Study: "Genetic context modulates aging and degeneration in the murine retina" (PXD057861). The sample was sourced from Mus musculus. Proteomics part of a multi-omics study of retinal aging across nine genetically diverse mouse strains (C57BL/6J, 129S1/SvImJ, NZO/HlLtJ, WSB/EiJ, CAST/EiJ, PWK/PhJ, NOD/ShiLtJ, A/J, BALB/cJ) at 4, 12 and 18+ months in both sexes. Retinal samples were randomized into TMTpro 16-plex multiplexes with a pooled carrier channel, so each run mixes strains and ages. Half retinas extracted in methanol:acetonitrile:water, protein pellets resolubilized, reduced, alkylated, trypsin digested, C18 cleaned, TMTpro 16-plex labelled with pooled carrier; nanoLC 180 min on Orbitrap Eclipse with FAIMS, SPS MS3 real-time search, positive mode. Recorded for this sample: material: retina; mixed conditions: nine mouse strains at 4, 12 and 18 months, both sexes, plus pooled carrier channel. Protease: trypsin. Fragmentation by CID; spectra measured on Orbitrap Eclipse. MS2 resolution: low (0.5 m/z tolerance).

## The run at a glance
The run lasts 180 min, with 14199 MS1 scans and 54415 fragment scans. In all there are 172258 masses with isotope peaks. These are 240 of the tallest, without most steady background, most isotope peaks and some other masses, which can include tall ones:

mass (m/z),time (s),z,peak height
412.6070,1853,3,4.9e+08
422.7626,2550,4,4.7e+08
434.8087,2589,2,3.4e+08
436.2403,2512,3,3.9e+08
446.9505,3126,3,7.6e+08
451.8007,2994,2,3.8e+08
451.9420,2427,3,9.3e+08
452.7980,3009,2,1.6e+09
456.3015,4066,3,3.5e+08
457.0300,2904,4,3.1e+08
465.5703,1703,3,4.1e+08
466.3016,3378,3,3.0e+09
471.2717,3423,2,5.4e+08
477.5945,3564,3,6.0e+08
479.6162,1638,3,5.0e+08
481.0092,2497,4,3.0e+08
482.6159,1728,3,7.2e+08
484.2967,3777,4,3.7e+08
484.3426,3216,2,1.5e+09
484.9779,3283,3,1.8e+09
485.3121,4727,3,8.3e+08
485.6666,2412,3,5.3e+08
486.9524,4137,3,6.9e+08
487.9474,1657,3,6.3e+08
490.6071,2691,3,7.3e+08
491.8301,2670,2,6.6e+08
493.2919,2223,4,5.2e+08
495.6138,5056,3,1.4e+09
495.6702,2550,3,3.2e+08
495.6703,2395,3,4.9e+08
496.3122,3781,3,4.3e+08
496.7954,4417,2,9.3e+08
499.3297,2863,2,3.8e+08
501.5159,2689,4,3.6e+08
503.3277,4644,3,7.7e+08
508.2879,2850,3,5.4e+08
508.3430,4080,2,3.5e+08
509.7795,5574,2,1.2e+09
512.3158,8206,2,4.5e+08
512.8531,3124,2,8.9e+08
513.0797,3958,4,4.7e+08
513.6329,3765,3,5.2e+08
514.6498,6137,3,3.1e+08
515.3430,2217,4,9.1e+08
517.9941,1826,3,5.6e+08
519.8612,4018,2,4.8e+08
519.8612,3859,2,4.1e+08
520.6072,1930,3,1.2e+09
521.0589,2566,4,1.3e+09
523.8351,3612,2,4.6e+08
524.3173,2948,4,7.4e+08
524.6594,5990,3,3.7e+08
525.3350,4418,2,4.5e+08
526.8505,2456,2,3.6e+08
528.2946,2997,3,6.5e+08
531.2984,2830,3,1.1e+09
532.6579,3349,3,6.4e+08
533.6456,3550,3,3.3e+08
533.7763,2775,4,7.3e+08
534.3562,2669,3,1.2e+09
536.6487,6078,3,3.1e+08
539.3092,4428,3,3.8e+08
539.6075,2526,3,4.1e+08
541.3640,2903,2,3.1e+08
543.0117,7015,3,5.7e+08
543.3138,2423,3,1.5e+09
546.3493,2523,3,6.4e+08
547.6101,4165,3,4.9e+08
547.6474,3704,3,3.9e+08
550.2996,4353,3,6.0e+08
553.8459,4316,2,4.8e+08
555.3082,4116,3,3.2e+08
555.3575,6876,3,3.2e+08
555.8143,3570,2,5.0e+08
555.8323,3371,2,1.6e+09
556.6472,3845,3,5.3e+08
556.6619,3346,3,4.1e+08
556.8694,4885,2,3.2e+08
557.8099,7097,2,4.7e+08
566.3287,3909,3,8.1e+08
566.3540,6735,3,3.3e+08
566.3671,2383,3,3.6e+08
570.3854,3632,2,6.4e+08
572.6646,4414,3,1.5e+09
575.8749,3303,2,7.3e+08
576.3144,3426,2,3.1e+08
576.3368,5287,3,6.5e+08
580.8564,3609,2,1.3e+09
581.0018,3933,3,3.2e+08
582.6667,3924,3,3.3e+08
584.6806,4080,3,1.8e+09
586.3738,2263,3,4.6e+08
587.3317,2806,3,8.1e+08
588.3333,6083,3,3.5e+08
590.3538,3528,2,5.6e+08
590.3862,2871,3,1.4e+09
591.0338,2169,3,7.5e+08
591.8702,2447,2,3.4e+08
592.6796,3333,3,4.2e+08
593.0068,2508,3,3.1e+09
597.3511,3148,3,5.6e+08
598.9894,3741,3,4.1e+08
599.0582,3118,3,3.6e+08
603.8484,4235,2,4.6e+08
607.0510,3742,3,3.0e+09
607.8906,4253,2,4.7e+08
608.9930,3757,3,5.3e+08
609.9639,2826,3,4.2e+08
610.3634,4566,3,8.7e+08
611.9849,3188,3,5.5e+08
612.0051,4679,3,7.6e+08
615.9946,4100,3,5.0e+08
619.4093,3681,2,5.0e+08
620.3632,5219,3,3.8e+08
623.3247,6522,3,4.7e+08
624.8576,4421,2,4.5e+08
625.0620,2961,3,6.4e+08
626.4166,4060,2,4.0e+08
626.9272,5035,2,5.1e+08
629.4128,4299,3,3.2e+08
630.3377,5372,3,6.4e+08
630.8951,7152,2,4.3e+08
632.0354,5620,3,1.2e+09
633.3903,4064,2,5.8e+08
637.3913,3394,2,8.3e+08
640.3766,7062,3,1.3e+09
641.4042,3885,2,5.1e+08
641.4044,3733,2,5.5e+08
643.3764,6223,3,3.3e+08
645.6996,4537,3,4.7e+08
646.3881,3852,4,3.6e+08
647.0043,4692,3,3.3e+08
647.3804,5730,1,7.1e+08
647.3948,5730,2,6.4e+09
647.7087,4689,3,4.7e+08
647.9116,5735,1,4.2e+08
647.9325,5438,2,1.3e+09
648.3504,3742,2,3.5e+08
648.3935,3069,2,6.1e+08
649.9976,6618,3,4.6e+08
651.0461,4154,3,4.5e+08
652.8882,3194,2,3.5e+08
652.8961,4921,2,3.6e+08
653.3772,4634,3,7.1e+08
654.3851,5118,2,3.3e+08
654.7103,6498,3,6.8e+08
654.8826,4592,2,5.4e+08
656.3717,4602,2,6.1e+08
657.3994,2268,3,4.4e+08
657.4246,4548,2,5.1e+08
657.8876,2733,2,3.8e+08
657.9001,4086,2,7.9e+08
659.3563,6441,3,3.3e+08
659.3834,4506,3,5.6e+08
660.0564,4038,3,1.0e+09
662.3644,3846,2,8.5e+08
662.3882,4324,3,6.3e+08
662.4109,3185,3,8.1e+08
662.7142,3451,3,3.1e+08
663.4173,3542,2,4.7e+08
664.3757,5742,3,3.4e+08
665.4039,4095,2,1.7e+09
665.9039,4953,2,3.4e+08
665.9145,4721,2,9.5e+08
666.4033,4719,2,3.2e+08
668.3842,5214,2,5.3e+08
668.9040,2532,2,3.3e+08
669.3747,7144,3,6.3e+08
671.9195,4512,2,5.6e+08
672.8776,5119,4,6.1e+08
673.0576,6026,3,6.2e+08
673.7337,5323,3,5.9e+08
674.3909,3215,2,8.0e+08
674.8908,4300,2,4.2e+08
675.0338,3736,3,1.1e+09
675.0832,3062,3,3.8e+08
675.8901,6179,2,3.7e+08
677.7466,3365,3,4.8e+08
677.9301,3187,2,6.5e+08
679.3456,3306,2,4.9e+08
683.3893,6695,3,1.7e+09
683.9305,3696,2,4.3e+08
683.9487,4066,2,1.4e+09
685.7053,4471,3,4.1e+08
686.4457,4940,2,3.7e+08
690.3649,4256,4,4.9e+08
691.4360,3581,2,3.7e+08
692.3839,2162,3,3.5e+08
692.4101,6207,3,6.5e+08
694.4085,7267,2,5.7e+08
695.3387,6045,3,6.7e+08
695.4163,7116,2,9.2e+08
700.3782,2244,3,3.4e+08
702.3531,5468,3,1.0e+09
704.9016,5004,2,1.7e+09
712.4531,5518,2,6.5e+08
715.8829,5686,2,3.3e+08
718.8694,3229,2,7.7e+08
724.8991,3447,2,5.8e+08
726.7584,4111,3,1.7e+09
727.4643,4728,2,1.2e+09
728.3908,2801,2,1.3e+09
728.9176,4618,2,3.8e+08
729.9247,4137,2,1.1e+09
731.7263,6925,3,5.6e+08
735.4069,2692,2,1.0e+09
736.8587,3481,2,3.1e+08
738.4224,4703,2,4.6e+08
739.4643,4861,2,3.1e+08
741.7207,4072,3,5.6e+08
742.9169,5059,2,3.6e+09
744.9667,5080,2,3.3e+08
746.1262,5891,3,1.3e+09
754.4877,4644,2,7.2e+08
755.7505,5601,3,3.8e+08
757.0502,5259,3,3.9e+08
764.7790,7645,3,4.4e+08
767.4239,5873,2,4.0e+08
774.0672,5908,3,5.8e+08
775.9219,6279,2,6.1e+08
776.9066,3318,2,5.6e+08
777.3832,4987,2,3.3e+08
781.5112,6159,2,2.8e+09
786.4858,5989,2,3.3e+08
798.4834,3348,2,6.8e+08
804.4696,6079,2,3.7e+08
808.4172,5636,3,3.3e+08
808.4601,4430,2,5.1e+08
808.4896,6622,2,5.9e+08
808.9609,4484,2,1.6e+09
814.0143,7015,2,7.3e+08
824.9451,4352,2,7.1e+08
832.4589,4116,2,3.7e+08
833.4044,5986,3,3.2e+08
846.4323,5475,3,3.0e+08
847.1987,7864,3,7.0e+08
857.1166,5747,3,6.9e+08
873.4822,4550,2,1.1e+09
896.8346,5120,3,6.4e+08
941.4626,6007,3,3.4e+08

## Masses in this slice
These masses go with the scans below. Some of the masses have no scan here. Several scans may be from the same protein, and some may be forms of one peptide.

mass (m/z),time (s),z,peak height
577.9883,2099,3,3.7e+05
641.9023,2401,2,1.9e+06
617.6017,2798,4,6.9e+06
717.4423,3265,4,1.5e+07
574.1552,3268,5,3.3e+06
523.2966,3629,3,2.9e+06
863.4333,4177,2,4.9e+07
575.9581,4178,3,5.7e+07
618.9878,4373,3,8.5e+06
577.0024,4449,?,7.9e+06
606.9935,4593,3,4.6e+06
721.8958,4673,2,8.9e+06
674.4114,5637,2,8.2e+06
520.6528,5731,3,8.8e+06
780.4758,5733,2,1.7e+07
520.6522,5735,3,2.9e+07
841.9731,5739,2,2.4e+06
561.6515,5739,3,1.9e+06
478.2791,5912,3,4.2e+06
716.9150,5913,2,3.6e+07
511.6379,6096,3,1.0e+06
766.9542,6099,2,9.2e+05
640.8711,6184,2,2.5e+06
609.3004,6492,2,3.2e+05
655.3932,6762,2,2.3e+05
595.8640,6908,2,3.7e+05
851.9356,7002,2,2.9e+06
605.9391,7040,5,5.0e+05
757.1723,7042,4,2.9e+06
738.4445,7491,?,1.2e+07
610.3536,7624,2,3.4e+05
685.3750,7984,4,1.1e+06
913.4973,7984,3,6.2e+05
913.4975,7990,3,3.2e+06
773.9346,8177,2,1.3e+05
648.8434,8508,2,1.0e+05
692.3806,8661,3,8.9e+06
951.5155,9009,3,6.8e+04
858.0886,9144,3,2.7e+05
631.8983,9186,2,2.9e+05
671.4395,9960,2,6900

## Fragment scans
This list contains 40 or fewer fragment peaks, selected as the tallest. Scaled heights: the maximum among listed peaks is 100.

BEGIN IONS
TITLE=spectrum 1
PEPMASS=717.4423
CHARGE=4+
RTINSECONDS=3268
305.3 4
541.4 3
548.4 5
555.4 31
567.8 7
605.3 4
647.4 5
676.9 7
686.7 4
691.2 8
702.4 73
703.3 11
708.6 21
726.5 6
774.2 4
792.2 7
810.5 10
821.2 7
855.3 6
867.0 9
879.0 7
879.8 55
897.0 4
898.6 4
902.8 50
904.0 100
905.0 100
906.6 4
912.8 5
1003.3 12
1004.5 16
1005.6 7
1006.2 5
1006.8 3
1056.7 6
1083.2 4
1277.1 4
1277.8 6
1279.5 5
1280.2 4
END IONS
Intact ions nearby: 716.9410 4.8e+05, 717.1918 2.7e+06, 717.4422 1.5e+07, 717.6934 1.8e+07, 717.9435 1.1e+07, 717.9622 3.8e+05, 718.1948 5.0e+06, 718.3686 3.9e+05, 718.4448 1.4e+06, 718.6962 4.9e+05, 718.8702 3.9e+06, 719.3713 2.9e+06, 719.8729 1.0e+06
Assigned peaks: 702.4 y4, 879.8 y12++, 555.4 b5++, 708.6 y8++, 703.3 y4 iso1, 810.5 b11++, 867.0 b12++, 691.2 b8++, 567.8 y5++, 726.5 b9++, 548.4 y2, 647.4 b7++, 605.3 y3, 1083.2 b13++
Peptide: (tmtpro)-TSPSK(tmtpro)PSSAPALK(tmtpro)PGPK(tmtpro)
Conf.: secure, 99%
Protein: Microtubule-associated protein 4 (Map4, P27546)

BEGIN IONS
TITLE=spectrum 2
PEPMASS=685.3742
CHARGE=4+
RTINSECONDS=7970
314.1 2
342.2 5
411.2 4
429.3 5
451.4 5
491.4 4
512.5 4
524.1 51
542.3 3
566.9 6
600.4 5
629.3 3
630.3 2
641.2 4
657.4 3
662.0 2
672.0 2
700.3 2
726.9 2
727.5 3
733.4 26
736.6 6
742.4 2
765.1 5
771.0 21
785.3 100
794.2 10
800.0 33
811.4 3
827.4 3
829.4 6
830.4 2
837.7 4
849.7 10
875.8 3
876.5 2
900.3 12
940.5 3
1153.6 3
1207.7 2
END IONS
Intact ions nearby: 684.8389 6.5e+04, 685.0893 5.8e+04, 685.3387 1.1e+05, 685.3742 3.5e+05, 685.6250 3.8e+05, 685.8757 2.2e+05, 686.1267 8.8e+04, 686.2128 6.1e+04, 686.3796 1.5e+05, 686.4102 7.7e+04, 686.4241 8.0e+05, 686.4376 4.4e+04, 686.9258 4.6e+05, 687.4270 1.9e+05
Assigned peaks: 785.3 y11++, 524.1 y11+++, 800.0 y19+++, 733.4 y17+++, 771.0 y18+++, 900.3 y13++, 849.7 y12++ or y4, 794.2 y19-H2O+++ or y19-NH3+++, 736.6 y10++, 429.3 b4, 342.2 b3, 411.2 b4-H2O, 641.2 b6, 827.4 b8, 940.5 b9, 542.3 b5, 314.1 a3
Peptide: (ac)-ADLSLVDALTEPPPEIEGEIK(tmtpro)R
Conf.: secure, 99%
Protein: Microtubule-associated protein 4 (Map4, P27546)

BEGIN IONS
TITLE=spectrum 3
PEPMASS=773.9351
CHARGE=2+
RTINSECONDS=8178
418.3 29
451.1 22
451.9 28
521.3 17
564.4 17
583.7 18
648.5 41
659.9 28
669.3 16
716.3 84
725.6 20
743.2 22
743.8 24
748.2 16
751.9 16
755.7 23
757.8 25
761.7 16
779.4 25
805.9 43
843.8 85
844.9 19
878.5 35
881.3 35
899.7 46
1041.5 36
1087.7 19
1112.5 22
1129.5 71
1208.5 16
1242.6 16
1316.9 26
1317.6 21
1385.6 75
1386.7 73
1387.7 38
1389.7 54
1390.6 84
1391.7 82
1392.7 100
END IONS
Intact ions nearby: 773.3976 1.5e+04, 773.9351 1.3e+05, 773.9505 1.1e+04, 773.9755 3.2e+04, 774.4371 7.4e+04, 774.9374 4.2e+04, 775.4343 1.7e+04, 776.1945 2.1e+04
Assigned peaks: 1129.5 y9, 648.5 b3, 1041.5 b6, 878.5 b5, 418.3 b1, 779.4 b4, 1112.5 b7 or y9-NH3, 669.3 y5
Peptide: (tmtpro)-ITEMVYAIFR
Conf.: secure, 99%
Protein: Lipopolysaccharide-responsive and beige-like anchor protein (Lrba, Q9ESE1)

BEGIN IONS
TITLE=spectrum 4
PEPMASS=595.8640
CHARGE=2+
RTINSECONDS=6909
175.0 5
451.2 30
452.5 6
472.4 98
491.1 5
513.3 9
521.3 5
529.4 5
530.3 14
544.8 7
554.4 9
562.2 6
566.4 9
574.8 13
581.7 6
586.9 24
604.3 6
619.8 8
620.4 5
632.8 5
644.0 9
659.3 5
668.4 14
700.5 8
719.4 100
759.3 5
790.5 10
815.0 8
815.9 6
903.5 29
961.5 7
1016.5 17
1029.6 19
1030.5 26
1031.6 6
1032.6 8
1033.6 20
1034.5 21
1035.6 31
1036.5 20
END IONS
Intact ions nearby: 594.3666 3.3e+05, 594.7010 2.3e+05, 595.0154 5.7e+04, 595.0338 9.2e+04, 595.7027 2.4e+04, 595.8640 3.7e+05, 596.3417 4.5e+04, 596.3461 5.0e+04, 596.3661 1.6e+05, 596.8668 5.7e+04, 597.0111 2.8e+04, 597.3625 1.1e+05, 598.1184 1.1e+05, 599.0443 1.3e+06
Assigned peaks: 719.4 b3, 472.4 y4, 903.5 b5, 586.9 prec-H2O++, 1016.5 b6, 790.5 b4, 700.5 y6, 604.3 b2, 175.0 y1
Peptide: (tmtpro)-WLDALIR
Conf.: secure, 98%
Protein: Phosphatidylinositol 3,4,5-trisphosphate-dependent Rac exchanger 1 protein (Prex1, Q69ZK0)

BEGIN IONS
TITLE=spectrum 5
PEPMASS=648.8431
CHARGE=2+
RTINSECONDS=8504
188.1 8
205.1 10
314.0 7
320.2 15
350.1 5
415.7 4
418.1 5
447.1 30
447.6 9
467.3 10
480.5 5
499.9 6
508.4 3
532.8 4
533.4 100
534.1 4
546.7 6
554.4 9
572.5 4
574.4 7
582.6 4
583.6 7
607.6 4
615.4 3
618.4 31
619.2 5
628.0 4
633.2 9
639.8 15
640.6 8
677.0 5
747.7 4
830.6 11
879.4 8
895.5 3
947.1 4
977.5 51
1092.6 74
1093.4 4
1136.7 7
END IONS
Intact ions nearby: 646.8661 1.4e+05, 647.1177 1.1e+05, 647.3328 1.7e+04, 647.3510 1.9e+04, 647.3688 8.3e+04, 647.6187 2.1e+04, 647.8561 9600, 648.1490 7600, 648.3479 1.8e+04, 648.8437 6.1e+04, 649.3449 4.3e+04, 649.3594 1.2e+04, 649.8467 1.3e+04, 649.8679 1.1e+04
Assigned peaks: 533.4 b2, 1092.6 b7, 977.5 b6, 618.4 a3, 320.2 y2, 639.8 prec-H2O++, 830.6 b5, 205.1 y1, 467.3 y3, 554.4 y4, 633.2 y5-H2O, 188.1 y1-NH3, 879.4 y7, 1093.4 b7 iso1
Peptide: (tmtpro)-IDIPSFDW
Conf.: secure, 99%
Protein: 4-aminobutyrate aminotransferase, mitochondrial (Abat, P61922)

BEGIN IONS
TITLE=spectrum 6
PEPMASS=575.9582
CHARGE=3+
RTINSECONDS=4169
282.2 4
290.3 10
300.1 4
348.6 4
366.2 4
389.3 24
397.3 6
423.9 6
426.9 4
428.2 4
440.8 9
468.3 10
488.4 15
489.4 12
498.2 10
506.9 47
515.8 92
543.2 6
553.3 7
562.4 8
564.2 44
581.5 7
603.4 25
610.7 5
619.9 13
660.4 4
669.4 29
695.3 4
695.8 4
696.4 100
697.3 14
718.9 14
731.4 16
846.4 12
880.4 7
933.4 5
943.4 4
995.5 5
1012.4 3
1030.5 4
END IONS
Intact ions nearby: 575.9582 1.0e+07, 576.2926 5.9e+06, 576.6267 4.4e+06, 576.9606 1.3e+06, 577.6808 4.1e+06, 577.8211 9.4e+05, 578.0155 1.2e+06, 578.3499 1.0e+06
Assigned peaks: 696.4 b3, 515.8 y9++, 506.9 y9-H2O++, 669.4 b9++, 603.4 y5, 389.3 y3, 731.4 y6, 488.4 y4, 697.3 b3 iso1, 718.9 b10++, 619.9 b8++, 846.4 y7, 498.2 b6++, 290.3 y2, 468.3 b1, 440.8 b5++, 562.4 b7++, 880.4 b5, 581.5 b2, 423.9 y7++, 995.5 b6, 933.4 y8, 1030.5 y9, 366.2 y6++, 660.4 b9-H2O++
Peptide: (tmtpro)-YLDPSDQDVVDR
Conf.: secure, 99%
Protein: Rod outer segment membrane protein 1 (Rom1, P32958)

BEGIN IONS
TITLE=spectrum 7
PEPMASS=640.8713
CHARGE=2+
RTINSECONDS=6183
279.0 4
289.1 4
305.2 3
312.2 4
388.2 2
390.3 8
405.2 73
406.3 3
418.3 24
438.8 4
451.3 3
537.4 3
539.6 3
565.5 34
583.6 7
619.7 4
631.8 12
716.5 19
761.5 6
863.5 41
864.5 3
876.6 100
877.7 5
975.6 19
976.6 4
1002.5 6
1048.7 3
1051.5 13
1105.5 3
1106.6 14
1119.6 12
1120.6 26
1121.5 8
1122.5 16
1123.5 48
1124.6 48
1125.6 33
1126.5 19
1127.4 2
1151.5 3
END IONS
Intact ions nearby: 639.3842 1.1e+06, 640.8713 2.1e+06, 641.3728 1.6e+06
Assigned peaks: 876.6 b5, 405.2 y3, 863.5 y7, 565.5 b2, 418.3 b1, 716.5 y6, 975.6 b6, 1106.6 b7, 631.8 prec-H2O++, 390.3 a1, 761.5 b4, 877.7 b5 iso1, 289.1 y2-NH3, 976.6 b6 iso1, 406.3 y3 iso1, 864.5 y7 iso1, 537.4 a2, 388.2 y3-NH3
Peptide: (tmtpro)-LFPVDVMR
Conf.: secure, 99%
Protein: Isobutyryl-CoA dehydrogenase, mitochondrial (Acad8, Q9D7B6)

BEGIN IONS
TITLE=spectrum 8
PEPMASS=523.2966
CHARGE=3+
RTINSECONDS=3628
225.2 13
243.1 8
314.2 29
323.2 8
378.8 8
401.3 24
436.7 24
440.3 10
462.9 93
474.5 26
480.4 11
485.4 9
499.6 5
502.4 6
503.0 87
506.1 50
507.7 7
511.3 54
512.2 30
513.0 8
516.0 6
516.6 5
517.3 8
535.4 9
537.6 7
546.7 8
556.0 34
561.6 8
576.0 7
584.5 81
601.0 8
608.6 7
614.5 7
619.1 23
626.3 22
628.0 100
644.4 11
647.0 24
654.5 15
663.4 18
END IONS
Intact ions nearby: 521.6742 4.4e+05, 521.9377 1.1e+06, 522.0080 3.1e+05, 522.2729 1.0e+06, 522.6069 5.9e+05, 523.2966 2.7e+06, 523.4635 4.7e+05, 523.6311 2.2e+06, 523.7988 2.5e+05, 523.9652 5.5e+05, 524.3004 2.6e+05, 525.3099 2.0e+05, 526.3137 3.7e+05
Assigned peaks: 628.0 y10++, 462.9 y6++, 584.5 y9++, 556.0 y8++, 314.2 b3, 401.3 b4, 619.1 y10-H2O++, 626.3 b7-H2O, 663.4 y11++, 225.2 b2-H2O, 644.4 b7, 440.3 b5-H2O, 243.1 b2, 378.8 y4++
Peptide: (ac)-SLASGSVPAAPHK(tmtpro)
Conf.: secure, 99%
Protein: Microtubule-associated protein 4 (Map4, P27546)

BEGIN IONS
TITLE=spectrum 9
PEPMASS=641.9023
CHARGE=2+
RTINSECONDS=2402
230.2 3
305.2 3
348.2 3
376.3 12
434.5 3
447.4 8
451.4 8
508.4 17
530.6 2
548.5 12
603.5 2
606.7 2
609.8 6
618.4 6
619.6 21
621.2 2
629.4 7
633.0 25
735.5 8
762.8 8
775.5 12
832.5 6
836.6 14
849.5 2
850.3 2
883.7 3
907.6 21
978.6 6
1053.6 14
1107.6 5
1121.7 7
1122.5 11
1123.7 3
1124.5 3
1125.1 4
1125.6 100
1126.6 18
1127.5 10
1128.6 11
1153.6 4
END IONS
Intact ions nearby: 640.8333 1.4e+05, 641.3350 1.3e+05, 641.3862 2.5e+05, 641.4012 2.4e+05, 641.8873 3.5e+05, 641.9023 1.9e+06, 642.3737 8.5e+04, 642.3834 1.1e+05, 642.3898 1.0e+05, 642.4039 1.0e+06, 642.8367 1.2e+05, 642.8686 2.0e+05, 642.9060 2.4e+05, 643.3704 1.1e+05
Assigned peaks: 633.0 prec-H2O++, 907.6 y6, 508.4 y2, 836.6 y5, 548.5 b3, 775.5 b5, 376.3 b1, 735.5 y4, 451.4 y1, 447.4 b2, 629.4 b4-H2O, 832.5 b6, 618.4 y3-H2O, 348.2 a1, 434.5 y1-NH3
Peptide: (tmtpro)-AATVQGK(tmtpro)
Conf.: secure, 98%
Protein: a variant or close relative of Microtubule-associated protein 4 (Map4, P27546)

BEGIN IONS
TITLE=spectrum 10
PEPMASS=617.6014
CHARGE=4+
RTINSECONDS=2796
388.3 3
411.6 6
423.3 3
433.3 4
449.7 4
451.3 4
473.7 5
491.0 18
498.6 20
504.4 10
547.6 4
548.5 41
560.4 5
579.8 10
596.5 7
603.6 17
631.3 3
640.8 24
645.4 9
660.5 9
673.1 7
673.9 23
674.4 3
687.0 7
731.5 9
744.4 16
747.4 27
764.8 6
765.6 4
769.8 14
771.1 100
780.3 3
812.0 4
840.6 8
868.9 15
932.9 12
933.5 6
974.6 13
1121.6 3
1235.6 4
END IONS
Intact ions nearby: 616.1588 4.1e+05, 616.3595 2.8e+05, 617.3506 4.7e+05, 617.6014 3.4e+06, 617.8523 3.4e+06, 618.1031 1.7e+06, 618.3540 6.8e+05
Assigned peaks: 548.5 y2, 747.4 y8++, 640.8 b14+++, 673.9 y7++, 491.0 y3++, 603.6 b3, 744.4 b13++, 868.9 y11++, 974.6 b8, 932.9 y13++, 579.8 y11+++, 504.4 b2, 660.5 b4, 731.5 b5, 645.4 y6++, 840.6 y10++, 687.0 b12++, 433.3 b1, 812.0 y9++, 1235.6 b11, 451.3 y1, 1121.6 b9
Peptide: (tmtpro)-QAVGAGGEFGGHDK(tmtpro)PK(tmtpro)
Conf.: secure, 99%
Protein: Vesicular inhibitory amino acid transporter (Slc32a1, O35633)

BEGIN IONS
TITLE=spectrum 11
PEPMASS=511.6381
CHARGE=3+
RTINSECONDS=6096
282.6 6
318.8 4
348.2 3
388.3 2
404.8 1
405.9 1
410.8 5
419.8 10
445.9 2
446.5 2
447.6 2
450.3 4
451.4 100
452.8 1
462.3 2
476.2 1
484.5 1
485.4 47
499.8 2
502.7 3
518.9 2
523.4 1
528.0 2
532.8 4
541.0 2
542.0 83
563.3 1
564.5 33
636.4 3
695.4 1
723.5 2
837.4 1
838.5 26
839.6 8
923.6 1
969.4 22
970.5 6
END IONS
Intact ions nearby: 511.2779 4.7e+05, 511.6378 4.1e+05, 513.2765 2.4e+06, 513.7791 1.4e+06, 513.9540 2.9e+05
Assigned peaks: 451.4 y1, 542.0 b7++, 485.4 b6++, 564.5 y2, 838.5 b5, 969.4 b6, 419.8 b5++, 839.6 b5 iso1, 970.5 b6 iso1, 282.6 y2++, 410.8 b5-H2O++, 532.8 b7-H2O++, 318.8 b3++, 636.4 b3, 723.5 b4
Peptide: (tmtpro)-AFLSDMIK(tmtpro)
Conf.: secure, 99%
Protein: Lipopolysaccharide-responsive and beige-like anchor protein (Lrba, Q9ESE1)

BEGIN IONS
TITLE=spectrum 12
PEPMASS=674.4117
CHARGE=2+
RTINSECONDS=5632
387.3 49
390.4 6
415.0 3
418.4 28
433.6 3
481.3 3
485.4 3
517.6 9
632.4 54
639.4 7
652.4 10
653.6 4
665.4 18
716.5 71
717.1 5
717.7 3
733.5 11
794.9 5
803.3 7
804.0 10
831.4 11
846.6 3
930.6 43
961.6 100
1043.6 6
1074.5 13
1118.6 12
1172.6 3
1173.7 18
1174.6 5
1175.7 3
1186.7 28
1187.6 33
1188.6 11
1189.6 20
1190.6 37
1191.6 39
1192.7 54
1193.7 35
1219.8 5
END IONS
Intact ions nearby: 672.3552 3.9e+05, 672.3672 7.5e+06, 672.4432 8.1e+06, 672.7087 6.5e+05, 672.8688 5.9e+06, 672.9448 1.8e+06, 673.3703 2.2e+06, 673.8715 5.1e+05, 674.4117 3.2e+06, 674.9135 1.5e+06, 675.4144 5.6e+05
Assigned peaks: 961.6 b6, 716.5 y6, 632.4 b3, 387.3 y3, 930.6 y8, 418.4 b1, 665.4 prec-H2O++, 1173.7 b8, 1074.5 b7, 831.4 y7, 733.5 b4, 517.6 b2, 390.4 a1, 1174.6 b8 iso1, 846.6 b5, 485.4 y4-NH3
Peptide: (tmtpro)-IVDTIDIVR
Conf.: secure, 99%
Protein: Membrane-associated phosphatidylinositol transfer protein 1 (Pitpnm1, O35954)

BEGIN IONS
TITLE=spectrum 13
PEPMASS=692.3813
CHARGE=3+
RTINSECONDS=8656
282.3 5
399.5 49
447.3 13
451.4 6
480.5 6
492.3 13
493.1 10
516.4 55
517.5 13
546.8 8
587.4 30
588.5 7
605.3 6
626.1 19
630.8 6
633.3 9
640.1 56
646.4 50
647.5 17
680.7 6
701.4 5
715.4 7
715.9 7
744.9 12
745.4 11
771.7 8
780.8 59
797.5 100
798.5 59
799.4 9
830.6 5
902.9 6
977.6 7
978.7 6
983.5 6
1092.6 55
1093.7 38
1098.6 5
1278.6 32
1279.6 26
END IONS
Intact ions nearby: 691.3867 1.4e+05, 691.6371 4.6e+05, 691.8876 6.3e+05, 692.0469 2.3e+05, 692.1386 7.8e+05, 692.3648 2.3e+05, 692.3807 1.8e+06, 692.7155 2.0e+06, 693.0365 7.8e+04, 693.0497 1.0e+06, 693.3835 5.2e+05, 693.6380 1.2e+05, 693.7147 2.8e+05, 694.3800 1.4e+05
Relative to scan 5, the neutral mass is about 778.45 Da heavier. Shared peaks include that scan's b5, b6 and b7. Shifted by that mass: that scan's y1 to 983.5 (y8 here), y2 to 1098.6 (y9 here).
Assigned peaks: 797.5 y7, 780.8 b11++, 798.5 y7 iso1, 640.1 b8++, 1092.6 b7, 516.4 y4, 646.4 b3, 399.5 y7++, 1093.7 b7 iso1, 1278.6 b8, 587.4 y5, 1279.6 b8 iso1, 647.5 b3 iso1, 517.5 y4 iso1, 492.3 y8++, 744.9 b10++, 546.8 b7++, 715.4 y12++, 588.5 y5 iso1, 977.6 b6, 983.5 y8, 630.8 b8-H2O++, 830.6 b5, 1098.6 y9
Peptide: (tmtpro)-IDIPSFDWPIAPFPR
Conf.: secure, 99%
Protein: 4-aminobutyrate aminotransferase, mitochondrial (Abat, P61922)

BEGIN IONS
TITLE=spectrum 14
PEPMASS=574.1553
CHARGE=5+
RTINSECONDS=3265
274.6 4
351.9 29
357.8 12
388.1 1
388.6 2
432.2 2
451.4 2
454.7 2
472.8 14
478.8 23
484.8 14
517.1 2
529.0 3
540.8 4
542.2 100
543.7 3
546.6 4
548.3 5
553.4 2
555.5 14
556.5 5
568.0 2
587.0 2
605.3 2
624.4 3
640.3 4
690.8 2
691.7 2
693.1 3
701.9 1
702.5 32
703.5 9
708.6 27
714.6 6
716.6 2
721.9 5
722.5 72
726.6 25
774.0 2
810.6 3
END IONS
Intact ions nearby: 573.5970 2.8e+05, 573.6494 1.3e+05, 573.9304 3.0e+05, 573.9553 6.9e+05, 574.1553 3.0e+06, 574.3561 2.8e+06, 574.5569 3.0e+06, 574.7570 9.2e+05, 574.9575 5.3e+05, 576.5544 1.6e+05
The same neutral mass as scan 1, at another charge and at about the same time. Recurring here: that scan's b5++, b9++, b11++, y2, y4, y5++ and y8++.
Assigned peaks: 722.5 b13+++, 702.5 y4, 351.9 y4++, 708.6 y8++, 726.6 b9++, 555.5 b5++, 472.8 y8+++, 703.5 y4 iso1, 548.3 y2, 624.4 y6++, 810.6 b11++, 568.0 y5++
Peptide: (tmtpro)-TSPSK(tmtpro)PSSAPALK(tmtpro)PGPK(tmtpro)
Conf.: secure, 99%
Protein: Microtubule-associated protein 4 (Map4, P27546)

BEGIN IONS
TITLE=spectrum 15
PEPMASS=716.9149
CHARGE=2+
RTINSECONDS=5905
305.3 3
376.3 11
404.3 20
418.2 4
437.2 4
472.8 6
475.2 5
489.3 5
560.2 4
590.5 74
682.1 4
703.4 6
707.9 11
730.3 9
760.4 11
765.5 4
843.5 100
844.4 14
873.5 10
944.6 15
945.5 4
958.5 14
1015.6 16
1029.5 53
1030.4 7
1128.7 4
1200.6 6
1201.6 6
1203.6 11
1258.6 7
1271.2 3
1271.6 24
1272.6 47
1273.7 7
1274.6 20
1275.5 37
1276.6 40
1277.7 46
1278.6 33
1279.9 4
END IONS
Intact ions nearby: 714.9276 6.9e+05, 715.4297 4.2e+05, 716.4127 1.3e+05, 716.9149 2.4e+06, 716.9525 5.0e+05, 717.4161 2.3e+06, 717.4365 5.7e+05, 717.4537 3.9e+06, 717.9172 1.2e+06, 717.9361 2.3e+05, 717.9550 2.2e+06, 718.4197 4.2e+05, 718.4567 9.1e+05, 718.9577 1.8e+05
Assigned peaks: 843.5 y8, 590.5 b3, 1029.5 y10, 404.3 b1, 1015.6 b8, 944.6 b7, 958.5 y9, 844.4 y8 iso1, 707.9 prec-H2O++, 760.4 b5, 376.3 a1, 873.5 b6, 730.3 y7, 1030.4 y10 iso1, 1258.6 b10, 703.4 b4, 1201.6 b9, 489.3 y4, 475.2 b2, 945.5 b7 iso1, 560.2 y5, 418.2 y3
Peptide: (tmtpro)-VADIGLAAWGR
Conf.: secure, 99%
Protein: Adenosylhomocysteinase (Ahcy, P50247)

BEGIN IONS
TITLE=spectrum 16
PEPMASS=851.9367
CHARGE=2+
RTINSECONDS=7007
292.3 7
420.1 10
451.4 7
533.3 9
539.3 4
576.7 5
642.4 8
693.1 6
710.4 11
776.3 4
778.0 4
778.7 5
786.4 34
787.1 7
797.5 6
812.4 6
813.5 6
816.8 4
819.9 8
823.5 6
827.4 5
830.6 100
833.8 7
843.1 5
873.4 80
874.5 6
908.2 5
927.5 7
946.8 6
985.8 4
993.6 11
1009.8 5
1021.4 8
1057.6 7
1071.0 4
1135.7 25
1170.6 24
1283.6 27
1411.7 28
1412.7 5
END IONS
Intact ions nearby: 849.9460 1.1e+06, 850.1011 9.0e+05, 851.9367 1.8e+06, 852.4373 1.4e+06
Assigned peaks: 830.6 y7, 873.4 b6, 1411.7 b11, 1283.6 b10, 1170.6 b9, 993.6 y8, 710.4 b5, 420.1 y3, 533.3 y4, 1057.6 b8, 451.4 a2, 292.3 y2, 812.4 y7-H2O, 874.5 b6 iso1, 843.1 prec-H2O++, 1412.7 b11 iso1
Peptide: (tmtpro)-SSGSSYPSLLQC(cam)L
Conf.: secure, 99%
Protein: Trypsin (P00761, Sus scrofa), a common contaminant

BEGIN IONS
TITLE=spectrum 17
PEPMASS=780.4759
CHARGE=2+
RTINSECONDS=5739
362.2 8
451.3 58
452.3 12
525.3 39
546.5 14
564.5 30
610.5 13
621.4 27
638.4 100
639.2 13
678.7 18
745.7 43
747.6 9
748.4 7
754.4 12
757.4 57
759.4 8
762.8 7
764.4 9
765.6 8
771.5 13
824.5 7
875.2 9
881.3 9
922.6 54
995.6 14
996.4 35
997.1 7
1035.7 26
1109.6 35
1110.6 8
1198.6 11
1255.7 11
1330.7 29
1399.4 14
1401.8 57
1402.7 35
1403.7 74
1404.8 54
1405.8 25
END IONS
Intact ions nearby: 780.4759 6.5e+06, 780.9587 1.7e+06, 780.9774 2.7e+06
Assigned peaks: 638.4 b3, 451.3 y1, 922.6 y6, 525.3 b2, 996.4 b7, 1109.6 b8, 564.5 y2, 621.4 y3, 1035.7 y7, 610.5 a3, 639.2 b3 iso1, 771.5 prec-H2O++, 452.3 y1 iso1, 1198.6 y8, 362.2 b1, 1110.6 b8 iso1
Peptide: (tmtpro)-GYLFPGGLK(tmtpro)
Conf.: secure, 99%
Protein: Rod outer segment membrane protein 1 (Rom1, P32958)

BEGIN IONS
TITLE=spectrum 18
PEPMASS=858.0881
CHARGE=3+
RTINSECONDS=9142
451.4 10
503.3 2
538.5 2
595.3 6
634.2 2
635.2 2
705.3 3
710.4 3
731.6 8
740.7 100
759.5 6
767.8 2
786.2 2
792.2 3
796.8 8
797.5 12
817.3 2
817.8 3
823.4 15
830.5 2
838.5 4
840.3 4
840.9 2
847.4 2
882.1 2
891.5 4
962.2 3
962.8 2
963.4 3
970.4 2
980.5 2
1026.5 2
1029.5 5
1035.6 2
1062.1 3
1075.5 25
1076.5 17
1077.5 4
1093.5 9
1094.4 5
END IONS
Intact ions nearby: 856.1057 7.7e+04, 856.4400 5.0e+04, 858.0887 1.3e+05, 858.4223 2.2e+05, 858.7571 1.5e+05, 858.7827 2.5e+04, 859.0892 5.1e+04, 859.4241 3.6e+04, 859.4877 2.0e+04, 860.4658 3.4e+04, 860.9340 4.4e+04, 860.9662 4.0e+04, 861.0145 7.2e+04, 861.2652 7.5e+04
Assigned peaks: 740.7 y11++, 1075.5 b10-H2O, 1076.5 b10-H2O iso1, 451.4 y1, 1093.5 b10, 595.3 y3, 1094.4 b10 iso1, 838.5 y13-H2O++, 710.4 y4, 705.3 b6, 635.2 b12-H2O++, 503.3 b4, 634.2 b5
Peptide: (ac)-MESLMASSTLPPLFADEDGSK(tmtpro)
Conf.: secure, 99%
Protein: High mobility group protein 20A (Hmg20a, Q9DC33)

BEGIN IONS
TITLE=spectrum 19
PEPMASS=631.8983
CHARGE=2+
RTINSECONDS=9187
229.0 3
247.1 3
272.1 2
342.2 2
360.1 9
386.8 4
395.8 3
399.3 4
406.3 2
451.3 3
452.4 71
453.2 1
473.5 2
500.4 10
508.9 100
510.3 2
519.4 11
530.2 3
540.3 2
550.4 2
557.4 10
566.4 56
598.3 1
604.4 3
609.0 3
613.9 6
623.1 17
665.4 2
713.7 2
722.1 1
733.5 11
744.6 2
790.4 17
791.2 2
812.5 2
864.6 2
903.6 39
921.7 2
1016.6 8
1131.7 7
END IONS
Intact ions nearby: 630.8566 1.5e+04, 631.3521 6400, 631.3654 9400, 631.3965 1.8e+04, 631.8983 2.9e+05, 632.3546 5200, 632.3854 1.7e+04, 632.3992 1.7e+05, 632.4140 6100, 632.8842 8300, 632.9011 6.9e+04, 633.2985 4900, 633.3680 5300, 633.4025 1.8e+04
Assigned peaks: 903.6 b6, 623.1 prec-H2O++, 790.4 b5, 519.4 b2, 733.5 b4, 360.1 y3, 1016.6 b7, 1131.7 b8, 604.4 a3, 247.1 y2, 530.2 y5, 342.2 y3-H2O, 744.6 y7, 406.3 b1
Peptide: (tmtpro)-TLLTGLLDL
Conf.: secure, 99%
Protein: 4-aminobutyrate aminotransferase, mitochondrial (Abat, P61922)

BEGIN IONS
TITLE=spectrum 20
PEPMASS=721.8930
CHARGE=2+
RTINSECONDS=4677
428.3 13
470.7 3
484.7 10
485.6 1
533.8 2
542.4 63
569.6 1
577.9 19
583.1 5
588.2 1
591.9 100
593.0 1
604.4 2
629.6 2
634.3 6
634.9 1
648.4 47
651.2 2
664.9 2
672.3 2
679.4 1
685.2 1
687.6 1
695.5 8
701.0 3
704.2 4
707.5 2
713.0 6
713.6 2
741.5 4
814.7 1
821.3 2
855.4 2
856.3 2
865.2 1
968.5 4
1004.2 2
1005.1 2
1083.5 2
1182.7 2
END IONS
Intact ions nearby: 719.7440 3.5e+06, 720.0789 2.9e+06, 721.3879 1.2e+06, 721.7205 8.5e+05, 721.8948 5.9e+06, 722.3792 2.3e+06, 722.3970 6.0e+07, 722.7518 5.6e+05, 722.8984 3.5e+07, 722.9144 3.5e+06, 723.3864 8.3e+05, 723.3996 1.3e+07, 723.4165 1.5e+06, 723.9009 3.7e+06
Assigned peaks: 591.9 b8++, 542.4 b7++, 648.4 b9++, 428.3 b5++, 484.7 y8++ or b6++, 713.0 prec-H2O++, 741.5 b4, 855.4 b5, 1182.7 b8, 604.4 b3
Peptide: (tmtpro)-LGEHNIDVLE
Conf.: secure, 99%
Protein: Trypsin (P00761, Sus scrofa), a common contaminant

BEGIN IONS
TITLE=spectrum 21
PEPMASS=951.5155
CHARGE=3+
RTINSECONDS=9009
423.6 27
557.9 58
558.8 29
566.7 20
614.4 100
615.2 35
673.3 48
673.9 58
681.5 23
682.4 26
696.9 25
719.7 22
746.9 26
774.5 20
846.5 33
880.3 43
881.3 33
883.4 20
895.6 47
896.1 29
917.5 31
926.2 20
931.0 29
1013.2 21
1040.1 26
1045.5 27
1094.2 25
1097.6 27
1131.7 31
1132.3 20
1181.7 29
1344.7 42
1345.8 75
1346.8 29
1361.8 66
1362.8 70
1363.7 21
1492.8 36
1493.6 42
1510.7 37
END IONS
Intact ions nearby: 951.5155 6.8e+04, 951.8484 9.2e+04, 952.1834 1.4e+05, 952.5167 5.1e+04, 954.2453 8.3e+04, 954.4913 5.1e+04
Assigned peaks: 1362.8 y12 iso1, 1361.8 y12, 880.3 y7, 1344.7 b10, 846.5 b5, 917.5 b6, 931.0 b15++, 1045.5 b7, 1094.2 y20-H2O++ or y9, 681.5 y12++
Peptide: (tmtpro)-VDEVVAQSLVFPAVTLC(cam)NLNGFR
Conf.: probable, 90%
Protein: Acid-sensing ion channel 2 (Asic2, Q925H0)

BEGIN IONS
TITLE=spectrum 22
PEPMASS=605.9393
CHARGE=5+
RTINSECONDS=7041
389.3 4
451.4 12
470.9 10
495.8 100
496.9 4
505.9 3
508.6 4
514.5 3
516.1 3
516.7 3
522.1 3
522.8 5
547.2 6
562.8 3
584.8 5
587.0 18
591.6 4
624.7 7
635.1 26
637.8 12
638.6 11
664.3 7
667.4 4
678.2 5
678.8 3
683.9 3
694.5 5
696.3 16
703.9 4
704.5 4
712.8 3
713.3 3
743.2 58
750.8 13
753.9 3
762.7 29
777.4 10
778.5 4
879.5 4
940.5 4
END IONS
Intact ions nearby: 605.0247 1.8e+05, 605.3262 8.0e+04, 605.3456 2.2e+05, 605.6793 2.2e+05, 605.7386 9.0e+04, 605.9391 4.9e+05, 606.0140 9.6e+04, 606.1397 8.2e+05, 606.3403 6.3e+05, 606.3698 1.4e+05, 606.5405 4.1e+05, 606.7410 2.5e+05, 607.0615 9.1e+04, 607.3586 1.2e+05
Assigned peaks: 495.8 y11+++, 743.2 y11++, 762.7 b11-H2O++, 635.1 b8++ or y3, 587.0 y14+++, 696.3 y17+++, 750.8 y18+++, 637.8 y9++, 451.4 y1, 777.4 b4, 470.9 y6++ or b5++, 664.3 b3, 778.5 b4 iso1, 879.5 y14++
Peptide: (tmtpro)-MLDLYSQISSVPIGYNHPALAK(tmtpro)
Conf.: secure, 99%
Protein: 4-aminobutyrate aminotransferase, mitochondrial (Abat, P61922)

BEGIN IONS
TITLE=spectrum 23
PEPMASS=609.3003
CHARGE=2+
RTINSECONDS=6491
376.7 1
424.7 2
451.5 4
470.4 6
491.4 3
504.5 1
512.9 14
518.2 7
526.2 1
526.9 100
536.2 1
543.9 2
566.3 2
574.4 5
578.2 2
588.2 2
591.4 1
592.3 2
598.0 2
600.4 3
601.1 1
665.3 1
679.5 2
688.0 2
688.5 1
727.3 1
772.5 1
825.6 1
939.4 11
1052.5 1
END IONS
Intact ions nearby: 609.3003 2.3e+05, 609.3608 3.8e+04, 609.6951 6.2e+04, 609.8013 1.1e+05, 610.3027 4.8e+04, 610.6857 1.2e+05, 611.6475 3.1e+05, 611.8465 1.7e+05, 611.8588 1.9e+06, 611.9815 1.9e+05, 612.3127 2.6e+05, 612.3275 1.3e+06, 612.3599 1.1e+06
Assigned peaks: 939.4 b5, 600.4 prec-H2O++, 491.4 b1
Peptide: (tmtpro)-WSSC(cam)NIF
Conf.: probable, 90%
Protein: Adenosylhomocysteinase (Ahcy, P50247)

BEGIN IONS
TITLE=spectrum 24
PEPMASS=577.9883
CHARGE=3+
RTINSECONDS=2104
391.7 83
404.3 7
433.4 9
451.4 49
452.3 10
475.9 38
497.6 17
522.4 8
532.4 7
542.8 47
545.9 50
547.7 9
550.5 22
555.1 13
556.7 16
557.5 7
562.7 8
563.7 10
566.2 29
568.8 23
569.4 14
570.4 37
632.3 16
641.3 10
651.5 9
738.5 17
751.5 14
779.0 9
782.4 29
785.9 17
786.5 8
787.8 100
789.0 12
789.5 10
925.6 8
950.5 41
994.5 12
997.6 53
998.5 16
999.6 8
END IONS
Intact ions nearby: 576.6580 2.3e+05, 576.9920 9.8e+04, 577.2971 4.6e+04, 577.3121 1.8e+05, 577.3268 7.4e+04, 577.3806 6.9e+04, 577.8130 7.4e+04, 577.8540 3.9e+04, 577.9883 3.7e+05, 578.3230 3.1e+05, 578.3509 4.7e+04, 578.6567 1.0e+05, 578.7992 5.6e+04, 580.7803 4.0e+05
Assigned peaks: 391.7 b4++, 451.4 y1, 950.5 y6, 475.9 y6++, 570.4 b2, 782.4 b4, 550.5 y2, 738.5 y4, 497.6 b6++, 632.3 b9-H2O++, 994.5 b6, 641.3 b9++ or y9-H2O++, 452.3 y1 iso1, 433.4 b1 or y1-H2O, 651.5 y3
Peptide: (tmtpro)-QHPDPDSTVK(tmtpro)
Conf.: secure, 99%
Protein: Lipopolysaccharide-responsive and beige-like anchor protein (Lrba, Q9ESE1)

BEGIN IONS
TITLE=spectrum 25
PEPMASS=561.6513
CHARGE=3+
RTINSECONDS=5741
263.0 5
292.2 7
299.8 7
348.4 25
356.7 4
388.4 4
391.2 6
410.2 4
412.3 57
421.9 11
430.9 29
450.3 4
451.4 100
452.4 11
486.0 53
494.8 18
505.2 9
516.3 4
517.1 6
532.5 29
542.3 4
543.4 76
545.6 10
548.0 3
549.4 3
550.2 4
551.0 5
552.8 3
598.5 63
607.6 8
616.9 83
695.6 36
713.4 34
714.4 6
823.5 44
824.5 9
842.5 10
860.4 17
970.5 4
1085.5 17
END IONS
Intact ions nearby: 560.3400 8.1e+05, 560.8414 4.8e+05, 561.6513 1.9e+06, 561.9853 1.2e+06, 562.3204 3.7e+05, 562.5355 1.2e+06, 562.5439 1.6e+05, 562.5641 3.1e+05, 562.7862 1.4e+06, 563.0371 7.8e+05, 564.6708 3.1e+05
Assigned peaks: 451.4 y1, 616.9 b7++, 543.4 b6++, 598.5 y2, 412.3 b4++, 486.0 b5++, 823.5 b4, 695.6 b3, 713.4 y3, 532.5 b2, 430.9 y4++, 348.4 b3++ or y3-H2O++, 494.8 y5++, 860.4 y4, 1085.5 b6, 452.4 y1 iso1, 421.9 y4-H2O++, 842.5 y4-H2O, 824.5 b4 iso1, 299.8 y2++, 714.4 y3 iso1, 391.2 a1, 970.5 b5
Peptide: (tmtpro)-NIYQFDFK(tmtpro)
Conf.: secure, 99%
Protein: Inositol polyphosphate-5-phosphatase A (Inpp5a, Q7TNC9)

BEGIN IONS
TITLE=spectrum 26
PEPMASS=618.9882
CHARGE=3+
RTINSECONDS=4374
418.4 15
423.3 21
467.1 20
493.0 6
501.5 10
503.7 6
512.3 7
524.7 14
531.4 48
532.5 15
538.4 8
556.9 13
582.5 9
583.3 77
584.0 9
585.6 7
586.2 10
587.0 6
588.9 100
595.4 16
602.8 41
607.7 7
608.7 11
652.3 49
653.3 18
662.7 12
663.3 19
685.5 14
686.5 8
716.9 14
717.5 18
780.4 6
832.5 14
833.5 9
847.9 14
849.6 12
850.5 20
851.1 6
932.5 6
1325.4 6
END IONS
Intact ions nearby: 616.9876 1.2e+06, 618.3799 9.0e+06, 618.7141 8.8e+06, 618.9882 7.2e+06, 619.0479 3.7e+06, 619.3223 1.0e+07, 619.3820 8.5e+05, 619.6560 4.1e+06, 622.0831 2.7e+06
Assigned peaks: -
Peptide: no peptide assigned

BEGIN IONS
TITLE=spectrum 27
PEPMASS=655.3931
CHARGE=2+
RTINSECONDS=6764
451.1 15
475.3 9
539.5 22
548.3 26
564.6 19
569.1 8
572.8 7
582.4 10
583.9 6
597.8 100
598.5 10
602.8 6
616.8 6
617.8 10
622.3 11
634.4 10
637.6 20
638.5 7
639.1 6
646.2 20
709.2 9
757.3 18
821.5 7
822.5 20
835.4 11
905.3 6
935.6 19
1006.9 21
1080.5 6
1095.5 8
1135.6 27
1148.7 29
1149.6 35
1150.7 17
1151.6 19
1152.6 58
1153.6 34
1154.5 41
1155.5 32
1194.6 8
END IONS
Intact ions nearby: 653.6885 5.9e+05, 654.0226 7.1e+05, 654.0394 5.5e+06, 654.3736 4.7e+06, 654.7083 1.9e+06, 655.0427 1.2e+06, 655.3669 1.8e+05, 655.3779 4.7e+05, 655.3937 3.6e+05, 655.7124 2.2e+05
Assigned peaks: 1135.6 b8, 646.2 prec-H2O++, 822.5 b5, 935.6 b6, 835.4 y7, 622.3 b3, 475.3 b2
Peptide: (tmtpro)-GLFSLLAER
Conf.: secure, 99%
Protein: Lipopolysaccharide-responsive and beige-like anchor protein (Lrba, Q9ESE1)

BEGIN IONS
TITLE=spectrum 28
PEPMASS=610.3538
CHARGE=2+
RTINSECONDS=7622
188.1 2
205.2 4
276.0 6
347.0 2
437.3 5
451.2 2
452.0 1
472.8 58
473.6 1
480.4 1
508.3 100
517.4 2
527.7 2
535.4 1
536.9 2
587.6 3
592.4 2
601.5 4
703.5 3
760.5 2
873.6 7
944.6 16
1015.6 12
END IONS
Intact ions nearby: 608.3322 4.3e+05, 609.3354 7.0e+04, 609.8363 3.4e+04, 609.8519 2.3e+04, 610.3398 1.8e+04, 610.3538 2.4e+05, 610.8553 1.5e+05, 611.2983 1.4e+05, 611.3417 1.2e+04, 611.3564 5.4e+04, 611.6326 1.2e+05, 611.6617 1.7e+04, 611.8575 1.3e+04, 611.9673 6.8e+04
Against scan 15, this peptide measures about 213.12 Da lighter. Recurring here: that scan's b4, b5, b6, b7 and b8. Moved by the same mass: scan 15's y3 to 205.2 (y1 here), y4 to 276.0 (y2 here), y5 to 347.0 (y3 here).
Assigned peaks: 944.6 b7, 1015.6 b8, 873.6 b6, 276.0 y2, 205.2 y1, 601.5 prec-H2O++, 703.5 b4, 188.1 y1-NH3, 347.0 y3, 760.5 b5
Peptide: (tmtpro)-VADIGLAAW
Conf.: secure, 99%
Protein: Adenosylhomocysteinase (Ahcy, P50247)

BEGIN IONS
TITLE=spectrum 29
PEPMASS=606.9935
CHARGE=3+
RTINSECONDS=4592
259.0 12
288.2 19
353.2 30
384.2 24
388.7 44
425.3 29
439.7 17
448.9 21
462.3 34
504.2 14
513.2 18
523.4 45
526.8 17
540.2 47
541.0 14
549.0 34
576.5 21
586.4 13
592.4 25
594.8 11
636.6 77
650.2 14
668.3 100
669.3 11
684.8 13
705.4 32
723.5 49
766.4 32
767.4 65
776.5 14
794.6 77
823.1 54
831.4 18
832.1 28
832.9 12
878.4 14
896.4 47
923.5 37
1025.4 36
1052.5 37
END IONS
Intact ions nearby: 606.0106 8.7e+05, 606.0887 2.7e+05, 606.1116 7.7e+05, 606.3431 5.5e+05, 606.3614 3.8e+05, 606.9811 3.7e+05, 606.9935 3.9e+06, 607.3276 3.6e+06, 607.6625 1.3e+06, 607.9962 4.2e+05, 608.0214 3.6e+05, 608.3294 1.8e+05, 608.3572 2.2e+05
Assigned peaks: 668.3 y5, 794.6 b5, 767.4 y6, 823.1 b12++, 723.5 b4, 540.2 y4, 896.4 y7, 523.4 b2, 1052.5 b7, 923.5 b6, 1025.4 y8, 549.0 y9++, 462.3 b6++, 705.4 b4-H2O, 766.4 b11++, 425.3 y3, 592.4 y10++, 384.2 y6++, 448.9 y7++, 576.5 b8++, 288.2 y2, 513.2 y8++, 439.7 y7-H2O++, 526.8 b7++, 650.2 y5-H2O, 878.4 y7-H2O, 504.2 y8-H2O++, 776.5 b5-H2O, 669.3 y5 iso1
Peptide: (tmtpro)-AFLSAEEVQDHLR
Conf.: secure, 99%
Protein: Ketimine reductase mu-crystallin (Crym, O54983)

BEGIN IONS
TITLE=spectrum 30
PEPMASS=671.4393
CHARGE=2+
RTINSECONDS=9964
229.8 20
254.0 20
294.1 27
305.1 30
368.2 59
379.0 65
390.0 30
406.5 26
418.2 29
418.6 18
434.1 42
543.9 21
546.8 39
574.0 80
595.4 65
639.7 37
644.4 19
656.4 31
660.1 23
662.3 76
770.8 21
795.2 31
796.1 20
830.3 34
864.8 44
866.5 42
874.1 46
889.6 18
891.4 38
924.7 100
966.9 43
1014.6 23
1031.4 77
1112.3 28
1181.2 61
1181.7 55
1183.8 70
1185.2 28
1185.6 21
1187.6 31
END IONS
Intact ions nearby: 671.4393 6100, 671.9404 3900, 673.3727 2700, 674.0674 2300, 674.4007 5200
Assigned peaks: -
Peptide: no confident match

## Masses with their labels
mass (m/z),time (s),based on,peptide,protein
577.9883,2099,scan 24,(tmtpro)-QHPDPDSTVK(tmtpro),Lrba
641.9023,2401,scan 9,(tmtpro)-AATVQGK(tmtpro),a variant or close relative of Map4
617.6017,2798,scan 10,(tmtpro)-QAVGAGGEFGGHDK(tmtpro)PK(tmtpro),Slc32a1
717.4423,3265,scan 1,(tmtpro)-TSPSK(tmtpro)PSSAPALK(tmtpro)PGPK(tmtpro),Map4
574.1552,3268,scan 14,(tmtpro)-TSPSK(tmtpro)PSSAPALK(tmtpro)PGPK(tmtpro),Map4
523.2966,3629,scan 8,(ac)-SLASGSVPAAPHK(tmtpro),Map4
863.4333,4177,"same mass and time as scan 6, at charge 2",(tmtpro)-YLDPSDQDVVDR,Rom1
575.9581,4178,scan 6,(tmtpro)-YLDPSDQDVVDR,Rom1
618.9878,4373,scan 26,no label,-
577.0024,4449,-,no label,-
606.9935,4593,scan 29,(tmtpro)-AFLSAEEVQDHLR,Crym
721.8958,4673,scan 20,(tmtpro)-LGEHNIDVLE,"Trypsin (P00761) of Sus scrofa, a contaminant"
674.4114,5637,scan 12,(tmtpro)-IVDTIDIVR,Pitpnm1
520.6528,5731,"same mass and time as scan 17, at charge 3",(tmtpro)-GYLFPGGLK(tmtpro),Rom1
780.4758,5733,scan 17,(tmtpro)-GYLFPGGLK(tmtpro),Rom1
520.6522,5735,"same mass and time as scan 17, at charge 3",(tmtpro)-GYLFPGGLK(tmtpro),Rom1
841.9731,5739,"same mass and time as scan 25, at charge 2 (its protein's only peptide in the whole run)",(tmtpro)-NIYQFDFK(tmtpro),Inpp5a (rests on one peptide)
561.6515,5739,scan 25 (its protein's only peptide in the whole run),(tmtpro)-NIYQFDFK(tmtpro),Inpp5a (rests on one peptide)
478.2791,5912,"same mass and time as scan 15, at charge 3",(tmtpro)-VADIGLAAWGR,Ahcy
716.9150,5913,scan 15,(tmtpro)-VADIGLAAWGR,Ahcy
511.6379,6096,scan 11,(tmtpro)-AFLSDMIK(tmtpro),Lrba
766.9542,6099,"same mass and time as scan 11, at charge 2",(tmtpro)-AFLSDMIK(tmtpro),Lrba
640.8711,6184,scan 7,(tmtpro)-LFPVDVMR,Acad8
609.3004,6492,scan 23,(tmtpro)-WSSC(cam)NIF,Ahcy
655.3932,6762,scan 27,(tmtpro)-GLFSLLAER,Lrba
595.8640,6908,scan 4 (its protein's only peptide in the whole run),(tmtpro)-WLDALIR,Prex1 (rests on one peptide)
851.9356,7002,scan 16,(tmtpro)-SSGSSYPSLLQC(cam)L,"Trypsin (P00761) of Sus scrofa, a contaminant"
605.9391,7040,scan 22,(tmtpro)-MLDLYSQISSVPIGYNHPALAK(tmtpro),Abat
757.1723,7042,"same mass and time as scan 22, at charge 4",(tmtpro)-MLDLYSQISSVPIGYNHPALAK(tmtpro),Abat
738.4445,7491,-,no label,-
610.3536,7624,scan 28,(tmtpro)-VADIGLAAW,Ahcy
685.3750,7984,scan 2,(ac)-ADLSLVDALTEPPPEIEGEIK(tmtpro)R,Map4
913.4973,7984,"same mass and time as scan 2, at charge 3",(ac)-ADLSLVDALTEPPPEIEGEIK(tmtpro)R,Map4
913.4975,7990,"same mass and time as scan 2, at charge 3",(ac)-ADLSLVDALTEPPPEIEGEIK(tmtpro)R,Map4
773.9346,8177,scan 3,(tmtpro)-ITEMVYAIFR,Lrba
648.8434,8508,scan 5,(tmtpro)-IDIPSFDW,Abat
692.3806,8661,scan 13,(tmtpro)-IDIPSFDWPIAPFPR,Abat
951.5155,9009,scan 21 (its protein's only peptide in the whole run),(tmtpro)-VDEVVAQSLVFPAVTLC(cam)NLNGFR,Asic2 (rests on one peptide)
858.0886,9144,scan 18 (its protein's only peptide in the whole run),(ac)-MESLMASSTLPPLFADEDGSK(tmtpro),Hmg20a (rests on one peptide)
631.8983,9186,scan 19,(tmtpro)-TLLTGLLDL,Abat
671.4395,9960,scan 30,no label,-

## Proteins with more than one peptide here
- Scans 1, 2, 8, 9 and 14: 4 peptides of Microtubule-associated protein 4 (Map4, P27546) or of its close relatives.
- Scans 3, 11, 24 and 27: 4 peptides of Lipopolysaccharide-responsive and beige-like anchor protein (Lrba, Q9ESE1). These scans cover residues 763-771, 803-812, 841-848 and 886-895 of its 2856 residues.
- Scans 5, 13, 19 and 22: 4 peptides of 4-aminobutyrate aminotransferase, mitochondrial (Abat, P61922). These scans cover residues 93-114, 236-250 and 414-422 of its 500 residues.
- Scans 6 and 17: 2 peptides of Rod outer segment membrane protein 1 (Rom1, P32958). These scans cover residues 187-198 and 308-316 of its 351 residues.
- Scans 15, 23 and 28: 3 peptides of Adenosylhomocysteinase (Ahcy, P50247). These scans cover residues 9-19 and 76-82 of its 432 residues.
- Scans 16 and 20: 2 peptides of Trypsin (P00761, Sus scrofa), a common contaminant. These scans cover residues 58-67 and 134-146 of its 231 residues.